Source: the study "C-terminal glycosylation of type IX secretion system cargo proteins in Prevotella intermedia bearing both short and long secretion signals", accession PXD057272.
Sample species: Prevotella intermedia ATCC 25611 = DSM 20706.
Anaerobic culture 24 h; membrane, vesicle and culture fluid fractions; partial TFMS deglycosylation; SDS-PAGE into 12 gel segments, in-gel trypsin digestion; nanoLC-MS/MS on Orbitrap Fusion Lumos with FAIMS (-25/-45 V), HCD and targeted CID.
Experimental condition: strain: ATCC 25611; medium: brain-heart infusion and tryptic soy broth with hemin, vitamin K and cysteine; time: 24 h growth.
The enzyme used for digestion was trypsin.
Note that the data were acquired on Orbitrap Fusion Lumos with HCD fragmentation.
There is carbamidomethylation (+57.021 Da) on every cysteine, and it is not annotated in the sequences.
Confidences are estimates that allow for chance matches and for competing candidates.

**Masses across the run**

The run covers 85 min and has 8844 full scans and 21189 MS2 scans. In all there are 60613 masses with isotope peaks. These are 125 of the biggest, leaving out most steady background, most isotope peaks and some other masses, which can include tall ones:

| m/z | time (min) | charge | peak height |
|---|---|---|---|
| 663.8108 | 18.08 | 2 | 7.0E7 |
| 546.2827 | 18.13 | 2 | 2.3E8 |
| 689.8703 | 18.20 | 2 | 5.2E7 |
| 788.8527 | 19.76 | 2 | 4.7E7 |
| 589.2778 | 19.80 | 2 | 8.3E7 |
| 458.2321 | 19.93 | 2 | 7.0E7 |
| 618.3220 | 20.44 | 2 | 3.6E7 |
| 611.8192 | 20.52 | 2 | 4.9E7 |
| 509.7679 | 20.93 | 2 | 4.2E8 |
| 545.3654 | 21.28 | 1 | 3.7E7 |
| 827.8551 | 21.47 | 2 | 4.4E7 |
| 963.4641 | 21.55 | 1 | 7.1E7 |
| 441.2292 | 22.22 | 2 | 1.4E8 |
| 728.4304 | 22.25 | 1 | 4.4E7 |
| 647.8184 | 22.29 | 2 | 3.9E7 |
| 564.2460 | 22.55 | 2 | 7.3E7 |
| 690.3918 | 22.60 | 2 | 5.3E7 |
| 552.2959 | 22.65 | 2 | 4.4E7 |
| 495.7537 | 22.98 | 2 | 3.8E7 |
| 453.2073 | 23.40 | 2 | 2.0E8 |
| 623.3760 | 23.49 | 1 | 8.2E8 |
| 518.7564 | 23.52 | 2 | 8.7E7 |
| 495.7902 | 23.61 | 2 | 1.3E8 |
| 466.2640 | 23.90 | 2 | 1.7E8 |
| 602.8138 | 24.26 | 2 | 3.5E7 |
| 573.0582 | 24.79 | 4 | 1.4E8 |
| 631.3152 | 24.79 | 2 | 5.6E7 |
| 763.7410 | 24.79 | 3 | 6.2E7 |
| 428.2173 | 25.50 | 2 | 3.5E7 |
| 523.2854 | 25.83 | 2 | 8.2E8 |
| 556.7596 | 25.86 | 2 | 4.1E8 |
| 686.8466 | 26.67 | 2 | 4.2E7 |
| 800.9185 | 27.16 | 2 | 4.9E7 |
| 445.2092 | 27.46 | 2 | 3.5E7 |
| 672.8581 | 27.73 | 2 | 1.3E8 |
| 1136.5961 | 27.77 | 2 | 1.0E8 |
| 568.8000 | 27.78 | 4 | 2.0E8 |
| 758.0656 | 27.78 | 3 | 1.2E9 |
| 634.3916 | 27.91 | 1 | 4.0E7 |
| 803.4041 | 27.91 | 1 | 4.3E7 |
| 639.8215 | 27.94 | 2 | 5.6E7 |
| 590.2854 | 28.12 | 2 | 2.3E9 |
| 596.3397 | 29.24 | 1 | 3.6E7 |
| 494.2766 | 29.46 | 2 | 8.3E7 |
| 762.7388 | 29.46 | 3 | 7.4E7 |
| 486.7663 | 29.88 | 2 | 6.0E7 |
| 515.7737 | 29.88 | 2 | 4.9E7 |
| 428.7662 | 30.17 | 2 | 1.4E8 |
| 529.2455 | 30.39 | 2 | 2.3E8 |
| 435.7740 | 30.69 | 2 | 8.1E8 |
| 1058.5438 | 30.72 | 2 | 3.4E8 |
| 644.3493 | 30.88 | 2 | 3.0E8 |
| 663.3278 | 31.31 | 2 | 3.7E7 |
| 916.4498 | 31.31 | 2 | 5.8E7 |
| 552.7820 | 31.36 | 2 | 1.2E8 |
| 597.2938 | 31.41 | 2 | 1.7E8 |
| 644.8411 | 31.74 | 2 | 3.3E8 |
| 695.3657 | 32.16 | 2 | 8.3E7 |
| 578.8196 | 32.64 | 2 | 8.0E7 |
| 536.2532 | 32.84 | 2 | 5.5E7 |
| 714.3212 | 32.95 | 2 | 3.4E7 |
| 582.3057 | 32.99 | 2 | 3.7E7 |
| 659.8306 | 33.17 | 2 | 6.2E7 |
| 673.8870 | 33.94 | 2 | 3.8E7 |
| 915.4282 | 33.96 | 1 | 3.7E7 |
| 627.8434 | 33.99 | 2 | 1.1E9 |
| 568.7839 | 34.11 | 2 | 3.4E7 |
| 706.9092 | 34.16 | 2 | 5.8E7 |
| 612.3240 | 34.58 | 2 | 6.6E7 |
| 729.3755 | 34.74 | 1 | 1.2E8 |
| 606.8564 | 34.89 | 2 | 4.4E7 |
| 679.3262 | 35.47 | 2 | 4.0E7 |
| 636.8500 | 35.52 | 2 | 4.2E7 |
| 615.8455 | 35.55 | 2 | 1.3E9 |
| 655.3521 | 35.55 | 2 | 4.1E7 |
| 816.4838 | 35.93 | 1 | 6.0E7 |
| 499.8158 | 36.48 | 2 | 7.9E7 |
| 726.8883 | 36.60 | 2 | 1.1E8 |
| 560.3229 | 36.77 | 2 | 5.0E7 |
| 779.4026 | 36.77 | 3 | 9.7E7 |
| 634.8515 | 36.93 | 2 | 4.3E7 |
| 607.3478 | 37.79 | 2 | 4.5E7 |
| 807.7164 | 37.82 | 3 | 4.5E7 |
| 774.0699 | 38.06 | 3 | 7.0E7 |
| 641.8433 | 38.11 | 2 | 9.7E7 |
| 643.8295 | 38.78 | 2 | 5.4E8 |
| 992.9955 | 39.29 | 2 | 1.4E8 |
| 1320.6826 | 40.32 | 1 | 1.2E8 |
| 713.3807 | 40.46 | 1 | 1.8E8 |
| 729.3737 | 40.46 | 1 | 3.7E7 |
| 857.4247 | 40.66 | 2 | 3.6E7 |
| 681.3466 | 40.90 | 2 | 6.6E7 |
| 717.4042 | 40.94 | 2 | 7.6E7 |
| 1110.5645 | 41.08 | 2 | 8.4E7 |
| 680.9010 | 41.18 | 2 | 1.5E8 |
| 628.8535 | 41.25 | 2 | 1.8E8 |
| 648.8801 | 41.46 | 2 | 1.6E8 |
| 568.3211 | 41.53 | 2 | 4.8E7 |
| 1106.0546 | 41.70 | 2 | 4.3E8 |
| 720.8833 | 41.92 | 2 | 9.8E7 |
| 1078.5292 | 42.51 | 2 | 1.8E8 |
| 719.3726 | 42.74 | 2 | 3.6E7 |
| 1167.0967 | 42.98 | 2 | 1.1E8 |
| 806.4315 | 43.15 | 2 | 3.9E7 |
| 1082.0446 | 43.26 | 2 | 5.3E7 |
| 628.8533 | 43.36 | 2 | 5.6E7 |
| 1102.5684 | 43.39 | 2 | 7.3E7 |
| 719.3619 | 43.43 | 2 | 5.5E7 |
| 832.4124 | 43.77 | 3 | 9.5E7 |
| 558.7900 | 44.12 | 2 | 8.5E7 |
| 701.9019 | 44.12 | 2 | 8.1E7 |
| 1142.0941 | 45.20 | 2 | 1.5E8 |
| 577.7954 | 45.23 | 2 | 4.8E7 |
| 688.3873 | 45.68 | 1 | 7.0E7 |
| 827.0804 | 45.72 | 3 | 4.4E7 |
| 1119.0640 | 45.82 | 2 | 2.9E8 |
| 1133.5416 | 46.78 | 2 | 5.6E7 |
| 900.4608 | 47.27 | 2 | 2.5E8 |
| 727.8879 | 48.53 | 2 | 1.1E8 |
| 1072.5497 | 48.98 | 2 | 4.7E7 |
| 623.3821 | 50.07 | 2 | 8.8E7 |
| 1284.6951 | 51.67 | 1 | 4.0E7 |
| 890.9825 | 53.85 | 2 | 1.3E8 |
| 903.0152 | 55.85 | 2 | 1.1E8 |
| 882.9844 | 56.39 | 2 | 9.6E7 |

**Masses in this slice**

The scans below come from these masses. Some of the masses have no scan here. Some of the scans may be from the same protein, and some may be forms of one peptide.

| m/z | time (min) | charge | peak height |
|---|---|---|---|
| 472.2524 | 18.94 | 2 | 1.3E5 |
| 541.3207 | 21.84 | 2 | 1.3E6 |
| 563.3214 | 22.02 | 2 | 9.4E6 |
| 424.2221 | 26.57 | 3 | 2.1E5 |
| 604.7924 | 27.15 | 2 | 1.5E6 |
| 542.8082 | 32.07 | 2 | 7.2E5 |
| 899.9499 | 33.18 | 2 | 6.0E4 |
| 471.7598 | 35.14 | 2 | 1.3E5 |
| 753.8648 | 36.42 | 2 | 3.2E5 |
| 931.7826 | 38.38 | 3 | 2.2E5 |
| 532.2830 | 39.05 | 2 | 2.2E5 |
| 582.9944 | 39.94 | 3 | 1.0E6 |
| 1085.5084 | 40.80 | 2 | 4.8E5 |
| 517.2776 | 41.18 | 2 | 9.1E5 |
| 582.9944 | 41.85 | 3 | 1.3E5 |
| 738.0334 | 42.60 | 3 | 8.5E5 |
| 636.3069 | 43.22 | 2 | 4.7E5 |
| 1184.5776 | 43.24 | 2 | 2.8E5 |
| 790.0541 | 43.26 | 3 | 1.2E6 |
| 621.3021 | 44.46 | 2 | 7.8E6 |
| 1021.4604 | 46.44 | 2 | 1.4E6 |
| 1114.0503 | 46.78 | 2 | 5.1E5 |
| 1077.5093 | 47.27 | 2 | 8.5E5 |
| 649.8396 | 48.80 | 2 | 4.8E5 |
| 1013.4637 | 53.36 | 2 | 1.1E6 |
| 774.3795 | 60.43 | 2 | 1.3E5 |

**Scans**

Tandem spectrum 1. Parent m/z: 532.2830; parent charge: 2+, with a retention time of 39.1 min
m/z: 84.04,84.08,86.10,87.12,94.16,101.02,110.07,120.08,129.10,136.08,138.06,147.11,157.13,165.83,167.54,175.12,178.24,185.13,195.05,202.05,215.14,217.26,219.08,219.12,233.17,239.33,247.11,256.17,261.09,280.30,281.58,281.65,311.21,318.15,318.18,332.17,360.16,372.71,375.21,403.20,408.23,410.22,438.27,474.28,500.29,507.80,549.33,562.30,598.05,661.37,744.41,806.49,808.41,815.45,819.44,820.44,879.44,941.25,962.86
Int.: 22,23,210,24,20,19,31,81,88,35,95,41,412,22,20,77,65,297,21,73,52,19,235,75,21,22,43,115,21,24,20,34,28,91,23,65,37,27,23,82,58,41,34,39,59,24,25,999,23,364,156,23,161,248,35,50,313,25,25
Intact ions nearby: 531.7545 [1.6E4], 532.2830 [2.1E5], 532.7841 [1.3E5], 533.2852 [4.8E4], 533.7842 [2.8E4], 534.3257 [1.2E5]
Putative peptide: ALAM[+15.9949]VPFE[+14.0157]R
Est. probability: 90%
Fragment ions: 86.10 = imm L/I | 120.08 = imm F | 157.13 = a2 | 175.12 = y1 | 185.13 = b2 | 219.08 = int. AM[+15.9949] | 219.12 = int. M[+15.9949]V-CO | 247.11 = int. M[+15.9949]V | 256.17 = b3 | 281.65 = y4++ | 318.15 = int. AM[+15.9949]V | 318.18 = y2 | 332.17 = int. LAM[+15.9949] | 375.21 = a4 | 403.20 = b4 | 438.27 = b5-CH4SO | 500.29 = parent-CH4SO++ | 562.30 = y4 | 661.37 = y5 | 744.41 = y6-CH4SO | 808.41 = y6 | 815.45 = y7-CH4SO | 879.44 = y7

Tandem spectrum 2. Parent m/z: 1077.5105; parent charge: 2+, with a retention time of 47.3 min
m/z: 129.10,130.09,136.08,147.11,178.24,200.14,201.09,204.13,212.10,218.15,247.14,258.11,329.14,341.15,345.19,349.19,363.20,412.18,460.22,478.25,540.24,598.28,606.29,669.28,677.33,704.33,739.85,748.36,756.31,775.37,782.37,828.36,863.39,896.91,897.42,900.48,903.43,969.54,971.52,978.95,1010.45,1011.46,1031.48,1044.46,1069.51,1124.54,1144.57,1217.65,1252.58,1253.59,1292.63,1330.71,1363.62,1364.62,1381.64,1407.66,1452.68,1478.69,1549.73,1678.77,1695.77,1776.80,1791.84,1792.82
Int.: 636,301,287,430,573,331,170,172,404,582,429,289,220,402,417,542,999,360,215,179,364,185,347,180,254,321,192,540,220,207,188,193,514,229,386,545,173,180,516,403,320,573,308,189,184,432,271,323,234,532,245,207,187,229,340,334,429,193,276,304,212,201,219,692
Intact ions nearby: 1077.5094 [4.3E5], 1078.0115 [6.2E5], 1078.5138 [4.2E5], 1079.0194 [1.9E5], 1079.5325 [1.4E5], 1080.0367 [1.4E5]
Putative peptide: KAYPNEAQELFN[+0.9840]AAEQMAK
Est. probability: 99%
Fragment ions: 129.10 = y1-H2O | 130.09 = y1-NH3 | 136.08 = imm Y | 147.11 = y1 | 200.14 = b2 | 218.15 = y2 | 258.11 = int. N[+0.9840]AA | 329.14 = int. EAQ | 341.15 = int. PNE | 345.19 = b3-H2O | 349.19 = y3 | 363.20 = b3 | 412.18 = int. PNEA | 460.22 = y4-NH3 | 540.24 = int. PNEAQ | 606.29 = y5 | 669.28 = int. PNEAQE | 677.33 = y6 | 748.36 = y7 | 863.39 = y8 | 1010.45 = y9 | 1031.48 = b9 | 1144.57 = b10 | 1252.58 = y11 | 1363.62 = y12-NH3 | 1364.62 = y12-NH3 isotope

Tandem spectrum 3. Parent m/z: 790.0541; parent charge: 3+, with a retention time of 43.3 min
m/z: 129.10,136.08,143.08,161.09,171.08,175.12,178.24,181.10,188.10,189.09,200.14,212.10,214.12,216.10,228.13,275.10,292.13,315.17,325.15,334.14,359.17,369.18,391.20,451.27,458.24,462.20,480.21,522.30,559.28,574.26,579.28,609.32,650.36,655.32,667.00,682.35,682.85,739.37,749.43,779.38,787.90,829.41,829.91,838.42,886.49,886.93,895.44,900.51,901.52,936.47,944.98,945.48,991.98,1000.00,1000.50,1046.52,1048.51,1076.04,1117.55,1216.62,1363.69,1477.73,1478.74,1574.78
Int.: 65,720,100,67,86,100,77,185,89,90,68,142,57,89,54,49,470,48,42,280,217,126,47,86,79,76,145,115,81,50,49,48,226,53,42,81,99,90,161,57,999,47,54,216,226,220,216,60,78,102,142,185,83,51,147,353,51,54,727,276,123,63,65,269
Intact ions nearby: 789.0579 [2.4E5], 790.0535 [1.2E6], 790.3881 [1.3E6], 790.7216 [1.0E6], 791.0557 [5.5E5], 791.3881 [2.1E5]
Putative peptide: STYQVNTPNFVACHVQAYLR
Est. probability: 99%
Fragment ions: 136.08 = imm Y | 161.09 = a2 | 171.08 = b2-H2O | 175.12 = y1 | 188.10 = int. NT-CO | 189.09 = b2 | 200.14 = int. QV-CO | 212.10 = int. PN | 214.12 = int. VN | 216.10 = int. NT | 228.13 = int. QV | 292.13 = int. YQ | 315.17 = int. VNT | 334.14 = b3-H2O | 359.17 = int. PNF | 391.20 = int. YQV | 451.27 = y3 | 458.24 = int. PNFV | 462.20 = b4-H2O | 480.21 = b4 | 522.30 = y4 | 559.28 = y9++ | 579.28 = b5 | 650.36 = y5 | 682.35 = y11++ | 682.85 = y11++ isotope | 739.37 = y12++ | 749.43 = y6 | 779.38 = y13-NH3++ | 787.90 = y13++ | 829.41 = y14-H2O++ | 829.91 = y14-NH3++ | 838.42 = y14++ | 886.49 = y7 | 886.93 = y15-NH3++ | 895.44 = y15++ | 936.47 = y16-NH3++ | 944.98 = y16++ | 945.48 = y16++ isotope | 1000.00 = y17-H2O++ | 1000.50 = y17-NH3++ | 1046.52 = y8 | 1117.55 = y9 | 1216.62 = y10 | 1363.69 = y11 | 1477.73 = y12 | 1478.74 = y12 isotope | 1574.78 = y13

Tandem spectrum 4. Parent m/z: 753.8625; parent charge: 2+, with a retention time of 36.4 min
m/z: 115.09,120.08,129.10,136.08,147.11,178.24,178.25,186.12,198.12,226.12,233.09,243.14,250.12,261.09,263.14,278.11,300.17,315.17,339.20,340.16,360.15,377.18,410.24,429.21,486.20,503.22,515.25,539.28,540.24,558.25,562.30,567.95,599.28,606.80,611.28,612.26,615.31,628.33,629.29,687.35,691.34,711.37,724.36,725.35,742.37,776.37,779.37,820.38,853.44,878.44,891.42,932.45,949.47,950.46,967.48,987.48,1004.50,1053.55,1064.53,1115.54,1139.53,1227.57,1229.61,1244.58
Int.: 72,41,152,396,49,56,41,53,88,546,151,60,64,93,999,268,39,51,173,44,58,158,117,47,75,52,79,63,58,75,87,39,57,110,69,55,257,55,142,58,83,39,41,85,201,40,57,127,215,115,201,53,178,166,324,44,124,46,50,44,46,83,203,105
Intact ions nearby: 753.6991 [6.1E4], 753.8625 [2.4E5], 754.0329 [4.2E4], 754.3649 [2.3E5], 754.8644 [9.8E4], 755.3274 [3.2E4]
Putative peptide: YNPQLAEEGKNPF
Est. probability: 99%
Fragment ions: 120.08 = imm F | 136.08 = imm Y | 186.12 = int. GK | 198.12 = int. PQ-CO | 226.12 = int. PQ | 243.14 = int. KN | 250.12 = a2 | 261.09 = b2-NH3 | 263.14 = y2 | 278.11 = b2 | 300.17 = int. GKN | 315.17 = int. EGK | 339.20 = int. PQL | 340.16 = int. NPQ | 360.15 = y3-NH3 | 377.18 = y3 | 410.24 = int. PQLA | 429.21 = int. EGKN | 486.20 = b4-NH3 | 503.22 = b4 | 539.28 = int. PQLAE | 562.30 = y5 | 599.28 = b5-NH3 | 606.80 = y11-NH3++ | 615.31 = y11++ | 687.35 = b6 | 691.34 = y6 | 820.38 = y7 | 891.42 = y8 | 987.48 = y9-NH3 | 1004.50 = y9 | 1115.54 = y10-NH3 | 1227.57 = b11-NH3 | 1229.61 = y11 | 1244.58 = b11

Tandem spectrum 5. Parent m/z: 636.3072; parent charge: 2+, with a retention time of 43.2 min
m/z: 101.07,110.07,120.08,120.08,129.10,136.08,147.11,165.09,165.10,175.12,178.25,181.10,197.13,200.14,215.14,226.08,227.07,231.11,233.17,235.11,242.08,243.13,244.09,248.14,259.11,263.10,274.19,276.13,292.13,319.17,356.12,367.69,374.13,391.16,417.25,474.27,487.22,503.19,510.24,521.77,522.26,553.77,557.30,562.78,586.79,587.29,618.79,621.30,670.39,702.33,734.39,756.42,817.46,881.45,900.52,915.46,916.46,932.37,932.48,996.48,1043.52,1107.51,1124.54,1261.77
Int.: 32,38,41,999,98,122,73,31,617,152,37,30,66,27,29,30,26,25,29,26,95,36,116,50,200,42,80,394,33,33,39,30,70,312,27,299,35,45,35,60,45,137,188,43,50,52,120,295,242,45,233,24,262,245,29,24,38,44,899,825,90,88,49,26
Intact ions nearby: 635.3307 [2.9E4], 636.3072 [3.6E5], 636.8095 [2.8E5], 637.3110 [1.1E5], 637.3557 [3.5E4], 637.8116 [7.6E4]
Putative peptide: FQDFLM[+15.9949]GE[+14.0157]VR
Est. probability: 90%
Fragment ions: 101.07 = imm Q | 120.08 = imm F | 175.12 = y1 | 215.14 = int. E[+14.0157]V-CO | 235.11 = int. DF-CO | 243.13 = int. E[+14.0157]V | 244.09 = int. QD | 248.14 = a2 | 259.11 = b2-NH3 | 263.10 = int. DF | 274.19 = y2 | 276.13 = b2 | 367.69 = y6++ | 374.13 = b3-NH3 | 391.16 = b3 | 417.25 = y3 | 474.27 = y4 | 553.77 = y9-H2O++ | 557.30 = y5-CH4SO | 562.78 = y9++ | 621.30 = y5 | 670.39 = y6-CH4SO | 734.39 = y6 | 817.46 = y7-CH4SO | 881.45 = y7 | 932.48 = y8-CH4SO | 996.48 = y8 | 1107.51 = y9-NH3 | 1124.54 = y9

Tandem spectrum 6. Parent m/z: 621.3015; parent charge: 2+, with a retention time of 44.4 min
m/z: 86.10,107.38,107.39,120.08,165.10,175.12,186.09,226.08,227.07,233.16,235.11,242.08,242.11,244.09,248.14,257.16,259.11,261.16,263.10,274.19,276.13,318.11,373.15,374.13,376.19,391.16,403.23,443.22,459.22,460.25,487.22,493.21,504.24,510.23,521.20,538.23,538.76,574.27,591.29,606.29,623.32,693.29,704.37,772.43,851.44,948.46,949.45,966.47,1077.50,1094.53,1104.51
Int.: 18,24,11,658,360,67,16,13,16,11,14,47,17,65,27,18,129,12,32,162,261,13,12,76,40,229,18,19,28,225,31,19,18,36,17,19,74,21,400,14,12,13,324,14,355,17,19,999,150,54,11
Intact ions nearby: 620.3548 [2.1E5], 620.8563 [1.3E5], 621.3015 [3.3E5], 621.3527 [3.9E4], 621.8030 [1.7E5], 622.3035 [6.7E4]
Against scan 5, the neutral mass is about 30.01 Da lighter. Recurring here: scan 5's b2, b3, y1 and y2. Shifted by that mass: that scan's y5 to 591.29, y6 to 704.37, y7 to 851.44, y8 to 966.47, y9 to 1094.53.
Putative peptide: FQDFLMGEVR
Est. probability: 99%
Fragment ions: 86.10 = imm L/I | 120.08 = imm F | 175.12 = y1 | 233.16 = int. FL-CO | 235.11 = int. DF-CO | 244.09 = int. QD | 248.14 = a2 | 257.16 = y2-NH3 | 259.11 = b2-NH3 | 261.16 = int. FL | 263.10 = int. DF | 274.19 = y2 | 276.13 = b2 | 318.11 = int. MGE | 373.15 = b3-H2O | 374.13 = b3-NH3 | 376.19 = int. DFL | 391.16 = b3 | 403.23 = y3 | 443.22 = y4-NH3 | 460.25 = y4 | 504.24 = int. QDFL | 510.23 = a4 | 521.20 = b4-NH3 | 538.23 = b4 | 538.76 = y9-H2O++ | 574.27 = y5-NH3 | 591.29 = y5 | 704.37 = y6 | 851.44 = y7 | 948.46 = y8-H2O | 949.45 = y8-NH3 | 966.47 = y8 | 1077.50 = y9-NH3 | 1094.53 = y9

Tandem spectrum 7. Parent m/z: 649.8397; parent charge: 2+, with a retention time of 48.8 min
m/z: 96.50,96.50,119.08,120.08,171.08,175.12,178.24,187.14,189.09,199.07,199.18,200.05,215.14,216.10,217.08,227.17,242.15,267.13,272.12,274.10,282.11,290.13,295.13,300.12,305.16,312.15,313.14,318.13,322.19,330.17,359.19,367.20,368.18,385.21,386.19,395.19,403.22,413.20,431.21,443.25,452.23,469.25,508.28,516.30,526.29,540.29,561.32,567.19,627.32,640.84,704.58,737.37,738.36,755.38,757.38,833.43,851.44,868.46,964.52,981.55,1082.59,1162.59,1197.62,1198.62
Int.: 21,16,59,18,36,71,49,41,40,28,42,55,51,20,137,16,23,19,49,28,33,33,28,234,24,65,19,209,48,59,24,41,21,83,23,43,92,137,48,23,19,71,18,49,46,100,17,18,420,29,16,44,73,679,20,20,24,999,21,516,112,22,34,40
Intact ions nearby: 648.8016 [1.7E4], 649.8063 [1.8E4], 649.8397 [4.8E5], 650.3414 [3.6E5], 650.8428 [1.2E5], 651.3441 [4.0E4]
Putative peptide: TN[+0.9840]TILQSAFFR
Est. probability: 98%
Fragment ions: 120.08 = imm F | 175.12 = y1 | 187.14 = int. TI-CO | 189.09 = a2 | 199.07 = b2-H2O | 199.18 = int. IL-CO | 200.05 = b2-NH3 | 215.14 = int. TI | 216.10 = int. QS | 217.08 = b2 | 227.17 = int. IL | 242.15 = int. LQ | 290.13 = a3 | 300.12 = b3-H2O | 305.16 = y2-NH3 | 312.15 = int. N[+0.9840]TI-H2O | 318.13 = b3 | 322.19 = y2 | 330.17 = int. N[+0.9840]TI | 403.22 = a4 | 413.20 = b4-H2O | 431.21 = b4 | 443.25 = int. N[+0.9840]TIL | 452.23 = y3-NH3 | 469.25 = y3 | 526.29 = b5-H2O | 540.29 = y4 | 627.32 = y5 | 640.84 = parent-H2O++ | 737.37 = y6-H2O | 738.36 = y6-NH3 | 755.38 = y6 | 851.44 = y7-NH3 | 868.46 = y7 | 964.52 = y8-NH3 | 981.55 = y8 | 1082.59 = y9 | 1197.62 = y10 | 1198.62 = y10 isotope

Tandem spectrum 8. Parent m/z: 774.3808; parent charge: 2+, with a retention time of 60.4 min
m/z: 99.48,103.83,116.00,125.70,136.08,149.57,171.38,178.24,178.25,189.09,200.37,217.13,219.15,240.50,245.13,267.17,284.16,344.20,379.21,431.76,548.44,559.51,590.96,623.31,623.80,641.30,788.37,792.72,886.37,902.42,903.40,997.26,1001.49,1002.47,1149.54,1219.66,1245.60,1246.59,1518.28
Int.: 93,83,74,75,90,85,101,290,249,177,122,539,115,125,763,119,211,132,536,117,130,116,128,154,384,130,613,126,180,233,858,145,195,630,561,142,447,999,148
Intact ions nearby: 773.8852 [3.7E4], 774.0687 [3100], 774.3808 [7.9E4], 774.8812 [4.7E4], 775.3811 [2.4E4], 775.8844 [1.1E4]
Putative peptide: TSIPFVN[+0.9840]FFDGFR
Est. probability: 99%
Fragment ions: 189.09 = b2 | 217.13 = int. PF-CO | 245.13 = int. PF | 284.16 = b3-H2O | 344.20 = int. PFV | 379.21 = y3 | 623.80 = y10++ | 641.30 = y5 | 788.37 = y6 | 886.37 = y7-NH3 | 903.40 = y7 | 1002.47 = y8 | 1149.54 = y9 | 1246.59 = y10

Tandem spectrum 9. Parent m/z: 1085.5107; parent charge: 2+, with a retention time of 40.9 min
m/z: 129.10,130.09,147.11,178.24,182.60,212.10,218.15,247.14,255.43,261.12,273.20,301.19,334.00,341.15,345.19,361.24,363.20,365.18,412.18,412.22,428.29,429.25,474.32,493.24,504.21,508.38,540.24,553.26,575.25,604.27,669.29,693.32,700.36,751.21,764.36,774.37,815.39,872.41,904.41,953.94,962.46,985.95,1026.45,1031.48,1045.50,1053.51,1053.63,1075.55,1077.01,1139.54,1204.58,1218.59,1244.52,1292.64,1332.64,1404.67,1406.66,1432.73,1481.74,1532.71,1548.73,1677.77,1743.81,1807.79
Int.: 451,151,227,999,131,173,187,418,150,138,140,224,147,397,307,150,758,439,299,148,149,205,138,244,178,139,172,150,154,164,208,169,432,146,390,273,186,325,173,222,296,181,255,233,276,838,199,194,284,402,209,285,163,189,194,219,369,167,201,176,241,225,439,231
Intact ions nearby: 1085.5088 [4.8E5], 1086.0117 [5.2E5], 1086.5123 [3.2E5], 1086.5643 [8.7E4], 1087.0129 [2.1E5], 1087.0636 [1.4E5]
Relative to scan 2, the neutral mass is about 16.00 Da heavier. Recurring here: scan 2's b3, b9, y1 and y2. Shifted by that mass: scan 2's y3 to 365.18, y6 to 693.32, y7 to 764.36, y9 to 1026.45.
Putative peptide: KAYPNEAQELFN[+0.9840]AAEQM[+15.9949]AK
Est. probability: 99%
Fragment ions: 129.10 = y1-H2O | 130.09 = y1-NH3 | 147.11 = y1 | 218.15 = y2 | 301.19 = y3-CH4SO | 341.15 = int. PNE | 345.19 = b3-H2O | 363.20 = b3 | 365.18 = y3 | 412.18 = int. PNEA | 429.25 = y4-CH4SO | 493.24 = y4 | 504.21 = int. YPNE | 540.24 = int. PNEAQ | 604.27 = y5-H2O | 669.29 = int. PNEAQE | 693.32 = y6 | 700.36 = y7-CH4SO | 764.36 = y7 | 774.37 = b7 | 815.39 = y8-CH4SO | 872.41 = y16-CH4SO++ | 904.41 = y16++ | 953.94 = y17-CH4SO++ | 962.46 = y9-CH4SO | 985.95 = y17++ | 1026.45 = y9 | 1031.48 = b9 | 1053.51 = parent-CH4SO++ | 1139.54 = y10 | 1204.58 = y11-CH4SO | 1332.64 = y12-CH4SO | 1406.66 = b12 | 1548.73 = b14 | 1677.77 = b15 | 1743.81 = y16-CH4SO

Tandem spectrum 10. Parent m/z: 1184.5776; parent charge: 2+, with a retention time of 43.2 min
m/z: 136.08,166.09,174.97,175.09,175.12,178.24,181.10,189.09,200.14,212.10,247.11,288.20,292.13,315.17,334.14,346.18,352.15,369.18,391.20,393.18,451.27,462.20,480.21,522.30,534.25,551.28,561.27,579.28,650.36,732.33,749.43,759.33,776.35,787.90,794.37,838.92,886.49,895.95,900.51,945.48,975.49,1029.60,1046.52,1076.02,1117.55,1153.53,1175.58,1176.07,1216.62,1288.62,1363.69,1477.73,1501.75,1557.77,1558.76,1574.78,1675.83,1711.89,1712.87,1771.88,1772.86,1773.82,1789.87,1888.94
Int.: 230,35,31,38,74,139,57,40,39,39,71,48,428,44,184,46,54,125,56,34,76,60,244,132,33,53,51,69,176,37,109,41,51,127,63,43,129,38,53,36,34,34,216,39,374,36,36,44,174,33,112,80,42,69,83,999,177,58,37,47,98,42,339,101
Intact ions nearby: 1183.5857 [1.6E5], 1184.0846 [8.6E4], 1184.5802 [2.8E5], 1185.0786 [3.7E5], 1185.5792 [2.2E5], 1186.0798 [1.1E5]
The same neutral mass as scan 3, at another charge and at about the same time. Shared peaks include scan 3's y7, y8, y9, y10, y11, y12, y13 and y13++.
Putative peptide: STYQVNTPNFVACHVQAYLR
Est. probability: 99%
Fragment ions: 136.08 = imm Y | 175.12 = y1 | 189.09 = b2 | 212.10 = int. PN | 288.20 = y2 | 292.13 = int. YQ | 315.17 = int. VNT | 334.14 = b3-H2O | 352.15 = b3 | 391.20 = int. YQV | 393.18 = int. TYQ | 451.27 = y3 | 462.20 = b4-H2O | 480.21 = b4 | 522.30 = y4 | 551.28 = a5 | 561.27 = b5-H2O | 579.28 = b5 | 650.36 = y5 | 749.43 = y6 | 776.35 = b7-H2O | 787.90 = y13++ | 794.37 = b7 | 886.49 = y7 | 1046.52 = y8 | 1117.55 = y9 | 1176.07 = parent-NH3++ | 1216.62 = y10 | 1363.69 = y11 | 1477.73 = y12 | 1557.77 = y13-NH3 | 1558.76 = y13-NH3 isotope | 1574.78 = y13 | 1675.83 = y14 | 1771.88 = y15-H2O | 1772.86 = y15-NH3 | 1789.87 = y15 | 1888.94 = y16

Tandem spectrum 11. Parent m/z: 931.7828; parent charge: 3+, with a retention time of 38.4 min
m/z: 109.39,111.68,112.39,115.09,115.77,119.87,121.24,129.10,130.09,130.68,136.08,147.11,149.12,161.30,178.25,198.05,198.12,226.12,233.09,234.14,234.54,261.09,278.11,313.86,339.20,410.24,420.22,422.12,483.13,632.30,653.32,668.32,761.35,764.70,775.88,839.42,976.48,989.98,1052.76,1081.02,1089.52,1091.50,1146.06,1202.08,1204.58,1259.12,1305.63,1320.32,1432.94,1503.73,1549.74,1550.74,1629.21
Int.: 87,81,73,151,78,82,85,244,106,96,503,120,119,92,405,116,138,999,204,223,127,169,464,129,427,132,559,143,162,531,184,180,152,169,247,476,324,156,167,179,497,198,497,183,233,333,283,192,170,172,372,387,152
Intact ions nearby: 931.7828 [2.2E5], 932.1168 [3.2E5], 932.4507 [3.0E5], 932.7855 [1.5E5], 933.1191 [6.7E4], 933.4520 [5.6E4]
Putative peptide: no confident match

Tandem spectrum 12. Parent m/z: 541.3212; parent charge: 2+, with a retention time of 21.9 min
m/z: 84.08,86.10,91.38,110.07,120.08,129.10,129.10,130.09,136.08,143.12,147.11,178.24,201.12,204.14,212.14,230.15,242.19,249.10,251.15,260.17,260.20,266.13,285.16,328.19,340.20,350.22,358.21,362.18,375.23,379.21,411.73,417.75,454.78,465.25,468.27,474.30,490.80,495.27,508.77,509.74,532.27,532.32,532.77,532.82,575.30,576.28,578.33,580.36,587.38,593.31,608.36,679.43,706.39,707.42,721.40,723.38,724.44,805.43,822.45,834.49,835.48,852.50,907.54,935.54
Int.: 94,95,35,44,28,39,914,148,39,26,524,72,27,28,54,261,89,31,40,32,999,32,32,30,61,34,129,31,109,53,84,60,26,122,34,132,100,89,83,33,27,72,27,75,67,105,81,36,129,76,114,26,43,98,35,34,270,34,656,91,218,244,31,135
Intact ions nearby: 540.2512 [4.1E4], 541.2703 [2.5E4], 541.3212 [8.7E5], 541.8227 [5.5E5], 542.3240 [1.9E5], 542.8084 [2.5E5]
Putative peptide: TKQHLVDIK
Est. probability: 99%
Fragment ions: 84.08 = imm K-NH3 | 86.10 = imm L/I | 110.07 = imm H | 129.10 = y1-H2O | 130.09 = y1-NH3 | 147.11 = y1 | 212.14 = b2-H2O | 230.15 = b2 | 242.19 = y2-H2O | 251.15 = int. HL | 260.20 = y2 | 266.13 = int. QH | 328.19 = int. LVD | 340.20 = b3-H2O | 350.22 = int. HLV | 358.21 = b3 | 375.23 = y3 | 379.21 = int. QHL | 411.73 = b7++ | 417.75 = y7-H2O++ | 465.25 = int. HLVD | 468.27 = b8++ | 474.30 = y4 | 490.80 = y8++ | 495.27 = b4 | 532.32 = parent-H2O++ | 532.82 = parent-NH3++ | 580.36 = a5 | 587.38 = y5 | 608.36 = b5 | 679.43 = a6 | 707.42 = b6 | 724.44 = y6 | 822.45 = b7 | 834.49 = y7-H2O | 835.48 = y7-NH3 | 852.50 = y7 | 907.54 = a8 | 935.54 = b8

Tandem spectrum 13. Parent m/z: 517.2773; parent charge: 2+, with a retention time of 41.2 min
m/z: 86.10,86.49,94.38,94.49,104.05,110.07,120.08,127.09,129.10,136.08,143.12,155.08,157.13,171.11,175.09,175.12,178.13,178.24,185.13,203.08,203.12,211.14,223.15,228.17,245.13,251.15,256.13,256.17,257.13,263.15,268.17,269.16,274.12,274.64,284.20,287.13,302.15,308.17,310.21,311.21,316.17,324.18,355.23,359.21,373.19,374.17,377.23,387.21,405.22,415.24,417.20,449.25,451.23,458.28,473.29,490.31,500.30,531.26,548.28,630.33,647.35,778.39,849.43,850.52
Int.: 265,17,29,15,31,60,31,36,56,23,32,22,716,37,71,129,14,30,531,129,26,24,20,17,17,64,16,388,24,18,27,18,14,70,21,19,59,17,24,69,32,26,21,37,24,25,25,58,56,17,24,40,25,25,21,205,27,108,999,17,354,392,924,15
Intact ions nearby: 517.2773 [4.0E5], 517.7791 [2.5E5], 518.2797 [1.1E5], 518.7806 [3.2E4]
Relative to scan 1, this peptide measures about 30.01 Da lighter. Recurring here: that scan's b2, b3 and y1. Moved by the same mass: that scan's y6 to 778.39, y7 to 849.43.
Putative peptide: ALAMVPFER
Est. probability: 99%
Fragment ions: 86.10 = imm L/I | 104.05 = imm M | 120.08 = imm F | 157.13 = a2 | 175.09 = int. AM-CO | 175.12 = y1 | 185.13 = b2 | 203.08 = int. AM | 228.17 = a3 | 245.13 = int. PF | 256.17 = b3 | 274.64 = y4++ | 287.13 = y2-NH3 | 302.15 = int. AMV | 316.17 = int. LAM | 324.18 = y5++ | 359.21 = a4 | 374.17 = int. PFE | 387.21 = b4 | 415.24 = int. LAMV | 451.23 = y3 | 531.26 = y4-NH3 | 548.28 = y4 | 630.33 = y5-NH3 | 647.35 = y5 | 778.39 = y6 | 849.43 = y7

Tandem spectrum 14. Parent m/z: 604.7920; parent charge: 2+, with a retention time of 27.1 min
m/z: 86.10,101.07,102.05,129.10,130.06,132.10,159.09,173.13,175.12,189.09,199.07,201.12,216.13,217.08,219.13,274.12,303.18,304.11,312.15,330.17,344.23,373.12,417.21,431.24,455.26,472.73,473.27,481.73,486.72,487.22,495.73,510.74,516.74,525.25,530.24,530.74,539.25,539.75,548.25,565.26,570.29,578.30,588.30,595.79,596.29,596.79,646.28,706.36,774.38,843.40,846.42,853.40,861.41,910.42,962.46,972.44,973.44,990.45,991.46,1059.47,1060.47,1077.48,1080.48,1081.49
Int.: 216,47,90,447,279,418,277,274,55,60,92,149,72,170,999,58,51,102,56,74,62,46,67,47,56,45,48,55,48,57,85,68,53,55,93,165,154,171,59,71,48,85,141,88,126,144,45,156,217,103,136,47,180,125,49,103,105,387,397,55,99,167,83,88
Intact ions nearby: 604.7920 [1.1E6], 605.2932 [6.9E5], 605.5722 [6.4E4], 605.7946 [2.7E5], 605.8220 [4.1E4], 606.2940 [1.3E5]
Putative peptide: KSKEDWSESI
Est. probability: 50%
Not ruled out: KSKEDWSESL (confidence 50%)
The sequence fits with Ile and with Leu.
Fragment ions, taking the likeliest candidate: 86.10 = imm L/I | 102.05 = imm E | 132.10 = y1 | 159.09 = imm W | 189.09 = int. SE-CO | 199.07 = int. SE-H2O | 201.12 = y2-H2O | 216.13 = b2 | 217.08 = int. SE | 219.13 = y2 | 274.12 = int. WS | 304.11 = int. SES | 330.17 = y3-H2O | 344.23 = b3 | 455.26 = b4-H2O | 473.27 = b4 | 486.72 = b8-H2O++ | 487.22 = b8-H2O++ isotope | 495.73 = b8++ | 530.24 = b9-H2O++ | 539.25 = b9++ | 539.75 = b9++ isotope | 570.29 = b5-H2O | 588.30 = b5 | 595.79 = parent-H2O++ | 596.29 = parent-H2O++ isotope | 596.79 = parent-H2O++ 2nd isotope | 774.38 = b6 | 843.40 = b7-H2O | 861.41 = b7 | 962.46 = a8 | 972.44 = b8-H2O | 973.44 = b8-H2O isotope | 990.45 = b8 | 991.46 = b8 isotope | 1059.47 = b9-H2O | 1077.48 = b9 | 1080.48 = y9 | 1081.49 = y9 isotope

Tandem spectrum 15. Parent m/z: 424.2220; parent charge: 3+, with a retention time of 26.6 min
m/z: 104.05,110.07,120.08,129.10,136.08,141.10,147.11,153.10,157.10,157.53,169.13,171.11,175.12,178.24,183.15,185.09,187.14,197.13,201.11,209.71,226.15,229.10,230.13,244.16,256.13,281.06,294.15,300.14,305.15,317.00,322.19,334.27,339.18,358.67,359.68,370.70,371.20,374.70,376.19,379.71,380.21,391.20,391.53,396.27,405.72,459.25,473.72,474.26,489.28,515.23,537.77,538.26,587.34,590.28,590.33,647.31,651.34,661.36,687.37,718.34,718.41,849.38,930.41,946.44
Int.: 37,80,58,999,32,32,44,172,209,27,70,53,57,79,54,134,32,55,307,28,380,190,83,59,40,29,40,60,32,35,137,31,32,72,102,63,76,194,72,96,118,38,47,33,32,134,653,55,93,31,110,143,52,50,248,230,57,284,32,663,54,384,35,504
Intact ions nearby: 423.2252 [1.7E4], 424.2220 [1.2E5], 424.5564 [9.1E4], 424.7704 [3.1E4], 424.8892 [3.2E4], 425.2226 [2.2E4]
Putative peptide: VPKPMAGMHFR
Est. probability: 99%
Fragment ions: 104.05 = imm M | 110.07 = imm H | 120.08 = imm F | 169.13 = a2 | 175.12 = y1 | 197.13 = b2 | 201.11 = int. PM-CO | 226.15 = int. PK | 229.10 = int. PM | 230.13 = y3++ | 300.14 = int. PMA | 322.19 = y2 | 359.68 = y6++ | 391.20 = y10+++ | 391.53 = y10+++ isotope | 459.25 = y3 | 473.72 = y8++ | 537.77 = y9++ | 590.28 = y4 | 647.31 = y5 | 718.34 = y6 | 849.38 = y7 | 946.44 = y8

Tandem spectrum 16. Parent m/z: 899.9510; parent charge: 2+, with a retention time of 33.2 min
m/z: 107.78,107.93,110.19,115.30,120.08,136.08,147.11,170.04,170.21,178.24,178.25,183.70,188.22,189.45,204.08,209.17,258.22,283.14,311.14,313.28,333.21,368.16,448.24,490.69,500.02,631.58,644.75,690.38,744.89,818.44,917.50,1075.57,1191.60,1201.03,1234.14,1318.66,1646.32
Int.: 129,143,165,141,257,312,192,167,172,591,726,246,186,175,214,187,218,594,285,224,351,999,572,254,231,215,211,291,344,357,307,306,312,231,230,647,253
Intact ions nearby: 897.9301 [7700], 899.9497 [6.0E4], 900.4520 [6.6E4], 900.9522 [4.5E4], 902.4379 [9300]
Putative peptide: FYGLGADGTVGANKN[+0.9840]SVK
Est. probability: 98%
Fragment ions: 120.08 = imm F | 136.08 = imm Y | 147.11 = y1 | 283.14 = a2 | 311.14 = b2 | 333.21 = y3 | 368.16 = b3 | 448.24 = y4 | 690.38 = y6 | 744.89 = y16++ | 818.44 = y8 | 917.50 = y9 | 1075.57 = y11 | 1318.66 = y14

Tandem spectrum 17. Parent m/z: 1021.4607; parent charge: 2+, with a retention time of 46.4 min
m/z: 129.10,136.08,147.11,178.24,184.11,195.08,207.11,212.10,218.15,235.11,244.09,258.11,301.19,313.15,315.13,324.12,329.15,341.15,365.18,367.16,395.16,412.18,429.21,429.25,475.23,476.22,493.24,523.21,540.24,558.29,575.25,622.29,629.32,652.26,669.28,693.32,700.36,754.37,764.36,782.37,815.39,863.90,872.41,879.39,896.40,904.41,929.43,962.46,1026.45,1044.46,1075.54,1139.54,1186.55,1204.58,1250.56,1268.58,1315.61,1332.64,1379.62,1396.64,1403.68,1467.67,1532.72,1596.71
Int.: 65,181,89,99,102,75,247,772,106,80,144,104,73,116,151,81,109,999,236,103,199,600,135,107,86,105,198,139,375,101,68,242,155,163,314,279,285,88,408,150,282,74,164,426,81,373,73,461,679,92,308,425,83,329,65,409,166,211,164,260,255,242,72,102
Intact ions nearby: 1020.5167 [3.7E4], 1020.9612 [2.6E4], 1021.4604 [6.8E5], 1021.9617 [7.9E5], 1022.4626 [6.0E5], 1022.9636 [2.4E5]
Relative to scan 9, this peptide measures about 128.10 Da lighter. Shared peaks include scan 9's y2, y3, y4, y6, y7, y9, y10 and y16++. Shifted by that mass: that scan's b3 to 235.11 (b2 here).
Putative peptide: AYPNEAQELFN[+0.9840]AAEQM[+15.9949]AK
Est. probability: 99%
Fragment ions: 129.10 = y1-H2O | 136.08 = imm Y | 147.11 = y1 | 207.11 = a2 | 218.15 = y2 | 235.11 = b2 | 258.11 = int. N[+0.9840]AA | 301.19 = y3-CH4SO | 315.13 = int. NEA | 329.15 = int. EAQ | 341.15 = int. PNE | 365.18 = y3 | 412.18 = int. PNEA | 429.25 = y4-CH4SO | 475.23 = y4-H2O | 476.22 = y4-NH3 | 493.24 = y4 | 540.24 = int. PNEAQ | 558.29 = y5-CH4SO | 575.25 = b5 | 622.29 = y5 | 629.32 = y6-CH4SO | 669.28 = int. PNEAQE | 693.32 = y6 | 700.36 = y7-CH4SO | 764.36 = y7 | 815.39 = y8-CH4SO | 872.41 = y16-CH4SO++ | 879.39 = y8 | 904.41 = y16++ | 962.46 = y9-CH4SO | 1026.45 = y9 | 1075.54 = y10-CH4SO | 1139.54 = y10 | 1204.58 = y11-CH4SO | 1250.56 = y11-H2O | 1268.58 = y11 | 1332.64 = y12-CH4SO | 1379.62 = y12-NH3 | 1396.64 = y12 | 1403.68 = y13-CH4SO | 1467.67 = y13 | 1532.72 = y14-CH4SO | 1596.71 = y14

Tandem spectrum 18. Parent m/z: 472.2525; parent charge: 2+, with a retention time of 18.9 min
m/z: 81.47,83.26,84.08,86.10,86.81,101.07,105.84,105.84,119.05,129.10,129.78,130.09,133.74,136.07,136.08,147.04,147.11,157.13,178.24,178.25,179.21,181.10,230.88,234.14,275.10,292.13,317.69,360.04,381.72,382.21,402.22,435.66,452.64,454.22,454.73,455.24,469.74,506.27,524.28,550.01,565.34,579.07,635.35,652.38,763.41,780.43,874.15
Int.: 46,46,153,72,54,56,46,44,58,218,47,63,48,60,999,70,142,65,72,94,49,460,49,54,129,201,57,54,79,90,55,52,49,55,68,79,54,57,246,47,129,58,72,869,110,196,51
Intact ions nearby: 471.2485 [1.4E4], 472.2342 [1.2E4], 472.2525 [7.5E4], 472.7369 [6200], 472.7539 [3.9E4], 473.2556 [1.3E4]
Putative peptide: YQSYVRK
Est. probability: 98%
Fragment ions: 84.08 = imm K-NH3 | 101.07 = imm Q | 129.10 = y1-H2O | 130.09 = y1-NH3 | 136.08 = imm Y | 147.11 = y1 | 275.10 = b2-NH3 | 292.13 = b2 | 317.69 = y5-H2O++ | 381.72 = y6-H2O++ | 382.21 = y6-NH3++ | 506.27 = int. SYVR | 565.34 = y4 | 635.35 = y5-NH3 | 652.38 = y5 | 763.41 = y6-NH3 | 780.43 = y6

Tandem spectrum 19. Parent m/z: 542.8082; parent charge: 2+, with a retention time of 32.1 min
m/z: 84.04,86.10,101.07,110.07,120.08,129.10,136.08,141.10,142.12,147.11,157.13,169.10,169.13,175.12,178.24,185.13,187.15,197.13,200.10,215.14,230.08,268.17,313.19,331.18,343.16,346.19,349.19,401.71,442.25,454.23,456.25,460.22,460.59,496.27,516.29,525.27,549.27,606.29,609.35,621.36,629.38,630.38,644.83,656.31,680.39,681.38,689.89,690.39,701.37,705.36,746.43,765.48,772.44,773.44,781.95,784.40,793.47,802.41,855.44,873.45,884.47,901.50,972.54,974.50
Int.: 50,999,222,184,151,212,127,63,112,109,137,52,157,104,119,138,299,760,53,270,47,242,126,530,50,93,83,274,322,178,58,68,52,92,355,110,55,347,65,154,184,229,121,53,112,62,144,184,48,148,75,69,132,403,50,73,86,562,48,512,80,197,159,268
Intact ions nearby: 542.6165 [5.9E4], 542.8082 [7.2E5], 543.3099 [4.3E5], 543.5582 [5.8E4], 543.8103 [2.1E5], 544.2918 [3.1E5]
Putative peptide: IAQE[+14.0157]IGLGNR
Est. probability: 90%
Fragment ions: 84.04 = imm Q-NH3 | 86.10 = imm L/I | 101.07 = imm Q | 157.13 = a2 | 175.12 = y1 | 185.13 = b2 | 313.19 = b3 | 343.16 = int. AQE[+14.0157] | 346.19 = y3 | 442.25 = y4-NH3 | 456.25 = b4 | 516.29 = y5 | 629.38 = y6 | 772.44 = y7

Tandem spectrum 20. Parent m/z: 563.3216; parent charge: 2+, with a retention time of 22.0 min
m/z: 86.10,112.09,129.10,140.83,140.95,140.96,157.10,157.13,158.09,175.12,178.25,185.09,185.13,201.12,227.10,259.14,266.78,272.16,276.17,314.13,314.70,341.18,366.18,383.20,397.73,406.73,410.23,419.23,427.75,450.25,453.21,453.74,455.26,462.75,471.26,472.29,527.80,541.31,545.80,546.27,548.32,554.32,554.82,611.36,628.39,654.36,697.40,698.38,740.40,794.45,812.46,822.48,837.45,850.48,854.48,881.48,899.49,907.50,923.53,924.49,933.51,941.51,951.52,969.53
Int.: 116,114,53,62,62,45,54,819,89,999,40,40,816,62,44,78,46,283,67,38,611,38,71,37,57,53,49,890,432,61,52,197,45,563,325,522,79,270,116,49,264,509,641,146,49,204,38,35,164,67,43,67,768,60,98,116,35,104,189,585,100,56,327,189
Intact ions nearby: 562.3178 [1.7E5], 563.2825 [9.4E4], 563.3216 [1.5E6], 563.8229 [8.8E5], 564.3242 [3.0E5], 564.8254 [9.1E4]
Putative peptide: ALSPERPVTR
Est. probability: 99%
Fragment ions: 86.10 = imm L/I | 112.09 = imm R-NH3 | 157.10 = int. SP-CO | 157.13 = a2 | 158.09 = y1-NH3 | 175.12 = y1 | 185.09 = int. SP | 185.13 = b2 | 201.12 = int. LS | 227.10 = int. PE | 259.14 = y2-NH3 | 272.16 = b3 | 276.17 = y2 | 314.13 = int. SPE | 314.70 = y5++ | 383.20 = int. PER | 419.23 = y7-NH3++ | 427.75 = y7++ | 455.26 = y4-NH3 | 462.75 = y8-NH3++ | 471.26 = y8++ | 472.29 = y4 | 527.80 = y9++ | 554.32 = parent-H2O++ | 554.82 = parent-H2O++ isotope | 611.36 = y5-NH3 | 628.39 = y5 | 654.36 = b6 | 740.40 = y6-NH3 | 822.48 = a8 | 837.45 = y7-NH3 | 850.48 = b8 | 854.48 = y7 | 923.53 = a9 | 924.49 = y8-NH3 | 933.51 = b9-H2O | 941.51 = y8 | 951.52 = b9

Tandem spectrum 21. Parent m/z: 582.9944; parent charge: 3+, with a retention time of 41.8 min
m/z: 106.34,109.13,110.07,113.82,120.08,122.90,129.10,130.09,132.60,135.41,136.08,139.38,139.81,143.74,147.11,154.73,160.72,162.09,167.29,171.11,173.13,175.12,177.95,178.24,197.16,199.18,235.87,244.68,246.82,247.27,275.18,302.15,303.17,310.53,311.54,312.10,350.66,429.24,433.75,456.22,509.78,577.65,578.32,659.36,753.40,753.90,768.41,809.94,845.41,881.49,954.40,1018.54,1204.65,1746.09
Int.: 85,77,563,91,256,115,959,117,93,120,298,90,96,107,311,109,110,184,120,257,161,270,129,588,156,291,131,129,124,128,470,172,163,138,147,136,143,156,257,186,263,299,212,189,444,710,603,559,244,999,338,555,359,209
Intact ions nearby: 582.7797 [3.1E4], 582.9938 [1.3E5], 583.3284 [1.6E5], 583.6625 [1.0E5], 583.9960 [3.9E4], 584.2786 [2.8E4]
Putative peptide: KIGMISVHLYRPFSV
Est. probability: 99%
Fragment ions: 110.07 = imm H | 120.08 = imm F | 136.08 = imm Y | 302.15 = int. IGM | 433.75 = b8++ | 509.78 = y8++ | 659.36 = y11++ | 753.40 = y13++ | 753.90 = y13++ isotope | 768.41 = y6 | 809.94 = y14++ | 881.49 = y7 | 1018.54 = y8 | 1204.65 = y10

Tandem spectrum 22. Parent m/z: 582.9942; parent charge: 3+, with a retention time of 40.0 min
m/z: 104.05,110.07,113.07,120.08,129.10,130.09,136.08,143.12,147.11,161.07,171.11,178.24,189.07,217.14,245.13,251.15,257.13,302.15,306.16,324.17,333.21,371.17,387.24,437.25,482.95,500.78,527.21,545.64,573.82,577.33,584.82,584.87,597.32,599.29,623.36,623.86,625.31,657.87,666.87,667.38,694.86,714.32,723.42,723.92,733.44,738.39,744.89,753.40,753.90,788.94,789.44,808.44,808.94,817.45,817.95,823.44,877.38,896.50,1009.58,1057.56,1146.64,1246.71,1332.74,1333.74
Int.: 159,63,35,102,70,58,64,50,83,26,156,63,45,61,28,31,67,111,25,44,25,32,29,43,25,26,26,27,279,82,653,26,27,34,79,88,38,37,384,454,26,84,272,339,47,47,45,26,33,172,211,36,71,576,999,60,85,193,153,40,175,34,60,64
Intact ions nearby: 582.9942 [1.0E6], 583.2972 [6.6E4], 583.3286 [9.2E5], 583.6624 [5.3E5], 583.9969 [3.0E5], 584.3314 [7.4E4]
Putative peptide: IGMISVHLYRPFSVK
Est. probability: 99%
Fragment ions: 104.05 = imm M | 110.07 = imm H | 120.08 = imm F | 129.10 = y1-H2O | 130.09 = y1-NH3 | 136.08 = imm Y | 143.12 = a2 | 147.11 = y1 | 161.07 = int. GM-CO | 171.11 = b2 | 189.07 = int. GM | 217.14 = int. MI-CO | 245.13 = int. MI | 251.15 = int. HL | 302.15 = b3 | 306.16 = int. SVH-H2O | 324.17 = int. SVH | 333.21 = y3 | 437.25 = int. ISVH | 573.82 = y9++ | 577.33 = y5 | 623.36 = y10++ | 623.86 = y10++ isotope | 657.87 = y11-H2O++ | 666.87 = y11++ | 667.38 = y11++ isotope | 723.42 = y12++ | 723.92 = y12++ isotope | 733.44 = y6 | 738.39 = b7 | 788.94 = y13++ | 789.44 = y13++ isotope | 808.44 = y14-H2O++ | 808.94 = y14-NH3++ | 817.45 = y14++ | 817.95 = y14++ isotope | 896.50 = y7 | 1009.58 = y8 | 1146.64 = y9 | 1332.74 = y11 | 1333.74 = y11 isotope

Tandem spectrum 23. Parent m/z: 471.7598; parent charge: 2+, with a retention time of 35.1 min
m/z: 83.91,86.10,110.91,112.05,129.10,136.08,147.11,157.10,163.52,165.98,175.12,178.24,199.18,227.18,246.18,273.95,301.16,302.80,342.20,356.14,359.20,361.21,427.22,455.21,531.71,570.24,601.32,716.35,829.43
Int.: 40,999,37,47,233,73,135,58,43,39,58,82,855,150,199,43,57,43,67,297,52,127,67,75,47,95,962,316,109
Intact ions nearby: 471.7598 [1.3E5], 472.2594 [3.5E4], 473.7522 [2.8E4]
Putative peptide: LLDPE[+14.0157]DVK
Est. probability: 85%
Fragment ions: 86.10 = imm L/I | 129.10 = y1-H2O | 147.11 = y1 | 199.18 = a2 | 227.18 = b2 | 246.18 = y2 | 301.16 = y5++ | 342.20 = b3 | 356.14 = int. DPE[+14.0157] | 361.21 = y3 | 455.21 = int. PE[+14.0157]DV | 601.32 = y5 | 716.35 = y6 | 829.43 = y7

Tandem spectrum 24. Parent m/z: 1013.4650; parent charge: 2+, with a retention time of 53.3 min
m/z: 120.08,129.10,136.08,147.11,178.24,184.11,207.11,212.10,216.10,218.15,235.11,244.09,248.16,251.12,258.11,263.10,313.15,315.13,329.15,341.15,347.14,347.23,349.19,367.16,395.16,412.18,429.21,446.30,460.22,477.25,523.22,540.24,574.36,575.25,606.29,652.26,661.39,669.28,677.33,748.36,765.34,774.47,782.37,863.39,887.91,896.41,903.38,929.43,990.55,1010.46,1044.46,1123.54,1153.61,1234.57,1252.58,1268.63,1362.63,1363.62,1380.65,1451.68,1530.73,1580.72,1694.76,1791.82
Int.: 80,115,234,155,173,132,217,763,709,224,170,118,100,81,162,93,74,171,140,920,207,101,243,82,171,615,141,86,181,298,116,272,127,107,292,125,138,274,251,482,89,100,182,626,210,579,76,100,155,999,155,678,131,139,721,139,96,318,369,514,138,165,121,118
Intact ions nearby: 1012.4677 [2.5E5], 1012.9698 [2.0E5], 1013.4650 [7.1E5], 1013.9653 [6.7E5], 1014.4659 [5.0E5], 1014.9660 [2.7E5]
Against scan 17, this peptide measures about 15.99 Da lighter. Shared peaks include that scan's b2, b5, y1 and y2. Shifted by that mass: scan 17's y3 to 349.19, y4 to 477.25, y5 to 606.29, y6 to 677.33, y7 to 748.36.
Putative peptide: AYPNEAQELFN[+0.9840]AAEQMAK
Est. probability: 99%
Fragment ions: 120.08 = imm F | 129.10 = y1-H2O | 136.08 = imm Y | 147.11 = y1 | 184.11 = int. PN-CO | 207.11 = a2 | 212.10 = int. PN | 216.10 = int. NE-CO | 218.15 = y2 | 235.11 = b2 | 244.09 = int. NE | 258.11 = int. QE | 263.10 = int. FN[+0.9840] | 315.13 = int. NEA | 329.15 = int. EAQ | 341.15 = int. PNE | 349.19 = y3 | 412.18 = int. PNEA | 460.22 = y4-NH3 | 477.25 = y4 | 540.24 = int. PNEAQ | 575.25 = b5 | 606.29 = y5 | 669.28 = int. PNEAQE | 677.33 = y6 | 748.36 = y7 | 863.39 = y8 | 887.91 = y16-NH3++ | 896.41 = y16++ | 903.38 = b8 | 1010.46 = y9 | 1123.54 = y10 | 1234.57 = y11-H2O | 1252.58 = y11 | 1362.63 = y12-H2O | 1363.62 = y12-NH3 | 1380.65 = y12 | 1451.68 = y13 | 1580.72 = y14 | 1694.76 = y15 | 1791.82 = y16

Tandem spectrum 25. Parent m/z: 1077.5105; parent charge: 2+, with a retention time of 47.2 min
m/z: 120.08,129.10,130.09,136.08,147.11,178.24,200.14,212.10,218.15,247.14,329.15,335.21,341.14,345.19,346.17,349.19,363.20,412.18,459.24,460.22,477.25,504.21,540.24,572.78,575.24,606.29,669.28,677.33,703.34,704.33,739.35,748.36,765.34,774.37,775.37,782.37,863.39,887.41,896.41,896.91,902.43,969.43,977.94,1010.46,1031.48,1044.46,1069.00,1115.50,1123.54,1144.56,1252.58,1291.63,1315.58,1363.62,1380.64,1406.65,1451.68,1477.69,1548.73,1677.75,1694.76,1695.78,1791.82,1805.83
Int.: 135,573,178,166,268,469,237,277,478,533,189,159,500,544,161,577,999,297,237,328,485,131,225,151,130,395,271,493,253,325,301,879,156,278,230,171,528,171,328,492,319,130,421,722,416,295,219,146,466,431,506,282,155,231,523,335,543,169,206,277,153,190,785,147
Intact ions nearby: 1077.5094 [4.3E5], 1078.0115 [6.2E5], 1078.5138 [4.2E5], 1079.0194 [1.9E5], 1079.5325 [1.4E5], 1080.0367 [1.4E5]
Same precursor as scan 2 and at about the same time. Recurring here: that scan's y2, y3, y5, y6, y7, y8, y9 and y11.
Putative peptide: KAYPNEAQELFN[+0.9840]AAEQMAK
Est. probability: 99%
Fragment ions: 120.08 = imm F | 129.10 = y1-H2O | 130.09 = y1-NH3 | 136.08 = imm Y | 147.11 = y1 | 200.14 = b2 | 212.10 = int. PN | 218.15 = y2 | 329.15 = int. EAQ | 335.21 = a3 | 341.14 = int. PNE | 345.19 = b3-H2O | 346.17 = b3-NH3 | 349.19 = y3 | 363.20 = b3 | 412.18 = int. PNEA | 459.24 = y4-H2O | 460.22 = y4-NH3 | 477.25 = y4 | 504.21 = int. YPNE | 540.24 = int. PNEAQ | 572.78 = b10++ | 606.29 = y5 | 669.28 = int. PNEAQE | 677.33 = y6 | 703.34 = b6 | 739.35 = b13++ | 748.36 = y7 | 774.37 = b7 | 863.39 = y8 | 887.41 = y16-H2O++ | 896.41 = y16++ | 896.91 = y16++ isotope | 902.43 = b8 | 969.43 = y17-NH3++ | 977.94 = y17++ | 1010.46 = y9 | 1031.48 = b9 | 1069.00 = parent-NH3++ | 1123.54 = y10 | 1144.56 = b10 | 1252.58 = y11 | 1291.63 = b11 | 1363.62 = y12-NH3 | 1380.64 = y12 | 1406.65 = b12 | 1451.68 = y13 | 1477.69 = b13 | 1548.73 = b14 | 1694.76 = y15 | 1791.82 = y16 | 1805.83 = b16

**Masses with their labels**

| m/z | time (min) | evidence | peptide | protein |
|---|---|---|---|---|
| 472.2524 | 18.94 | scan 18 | YQSYVRK | nifJ |
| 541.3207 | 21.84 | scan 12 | TKQHLVDIK | nifJ |
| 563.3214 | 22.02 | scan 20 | ALSPERPVTR | nifJ |
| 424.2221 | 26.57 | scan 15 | VPKPMAGMHFR | nifJ |
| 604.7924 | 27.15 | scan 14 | KSKEDWSESI (I or L uncertain) | nifJ |
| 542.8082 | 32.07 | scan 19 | IAQE[+14.0157]IGLGNR | nifJ |
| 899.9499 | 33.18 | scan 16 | FYGLGADGTVGANKN[+0.9840]SVK | nifJ |
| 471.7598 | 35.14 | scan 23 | LLDPE[+14.0157]DVK | nifJ |
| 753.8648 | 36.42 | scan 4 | YNPQLAEEGKNPF | nifJ |
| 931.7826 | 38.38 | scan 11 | not assigned | - |
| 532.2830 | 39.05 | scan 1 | ALAM[+15.9949]VPFE[+14.0157]R | nifJ |
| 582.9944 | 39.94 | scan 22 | IGMISVHLYRPFSVK | nifJ |
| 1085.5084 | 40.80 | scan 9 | KAYPNEAQELFN[+0.9840]AAEQM[+15.9949]AK | nifJ |
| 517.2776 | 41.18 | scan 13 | ALAMVPFER | nifJ |
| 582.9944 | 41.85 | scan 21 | KIGMISVHLYRPFSV | nifJ |
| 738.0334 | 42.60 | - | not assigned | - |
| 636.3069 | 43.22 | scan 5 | FQDFLM[+15.9949]GE[+14.0157]VR | nifJ |
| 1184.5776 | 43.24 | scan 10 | STYQVNTPNFVACHVQAYLR | nifJ |
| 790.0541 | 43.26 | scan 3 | STYQVNTPNFVACHVQAYLR | nifJ |
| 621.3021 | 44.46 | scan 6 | FQDFLMGEVR | nifJ |
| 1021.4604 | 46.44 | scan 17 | AYPNEAQELFN[+0.9840]AAEQM[+15.9949]AK | nifJ |
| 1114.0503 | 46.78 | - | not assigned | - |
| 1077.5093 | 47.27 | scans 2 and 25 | KAYPNEAQELFN[+0.9840]AAEQMAK | nifJ |
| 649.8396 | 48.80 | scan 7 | TN[+0.9840]TILQSAFFR | nifJ |
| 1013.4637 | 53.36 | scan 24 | AYPNEAQELFN[+0.9840]AAEQMAK | nifJ |
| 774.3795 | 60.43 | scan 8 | TSIPFVN[+0.9840]FFDGFR | nifJ |

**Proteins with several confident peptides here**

- Scans 1, 2, 3, 4, 5, 6, 7, 8, 9, 10, 12, 13, 14, 15, 16, 17, 18, 19, 20, 21, 22, 23, 24 and 25: 18 peptides of Pyruvate:ferredoxin (Flavodoxin) oxidoreductase (nifJ, A0A2M8TLQ2). These scans cover residues 165-177, 196-203, 209-218, 298-313, 423-440, 478-497, 549-569, 730-740, 766-774, 791-799, 1113-1125, 1137-1146, 1152-1170 and 1173-1188 of its 1188 residues.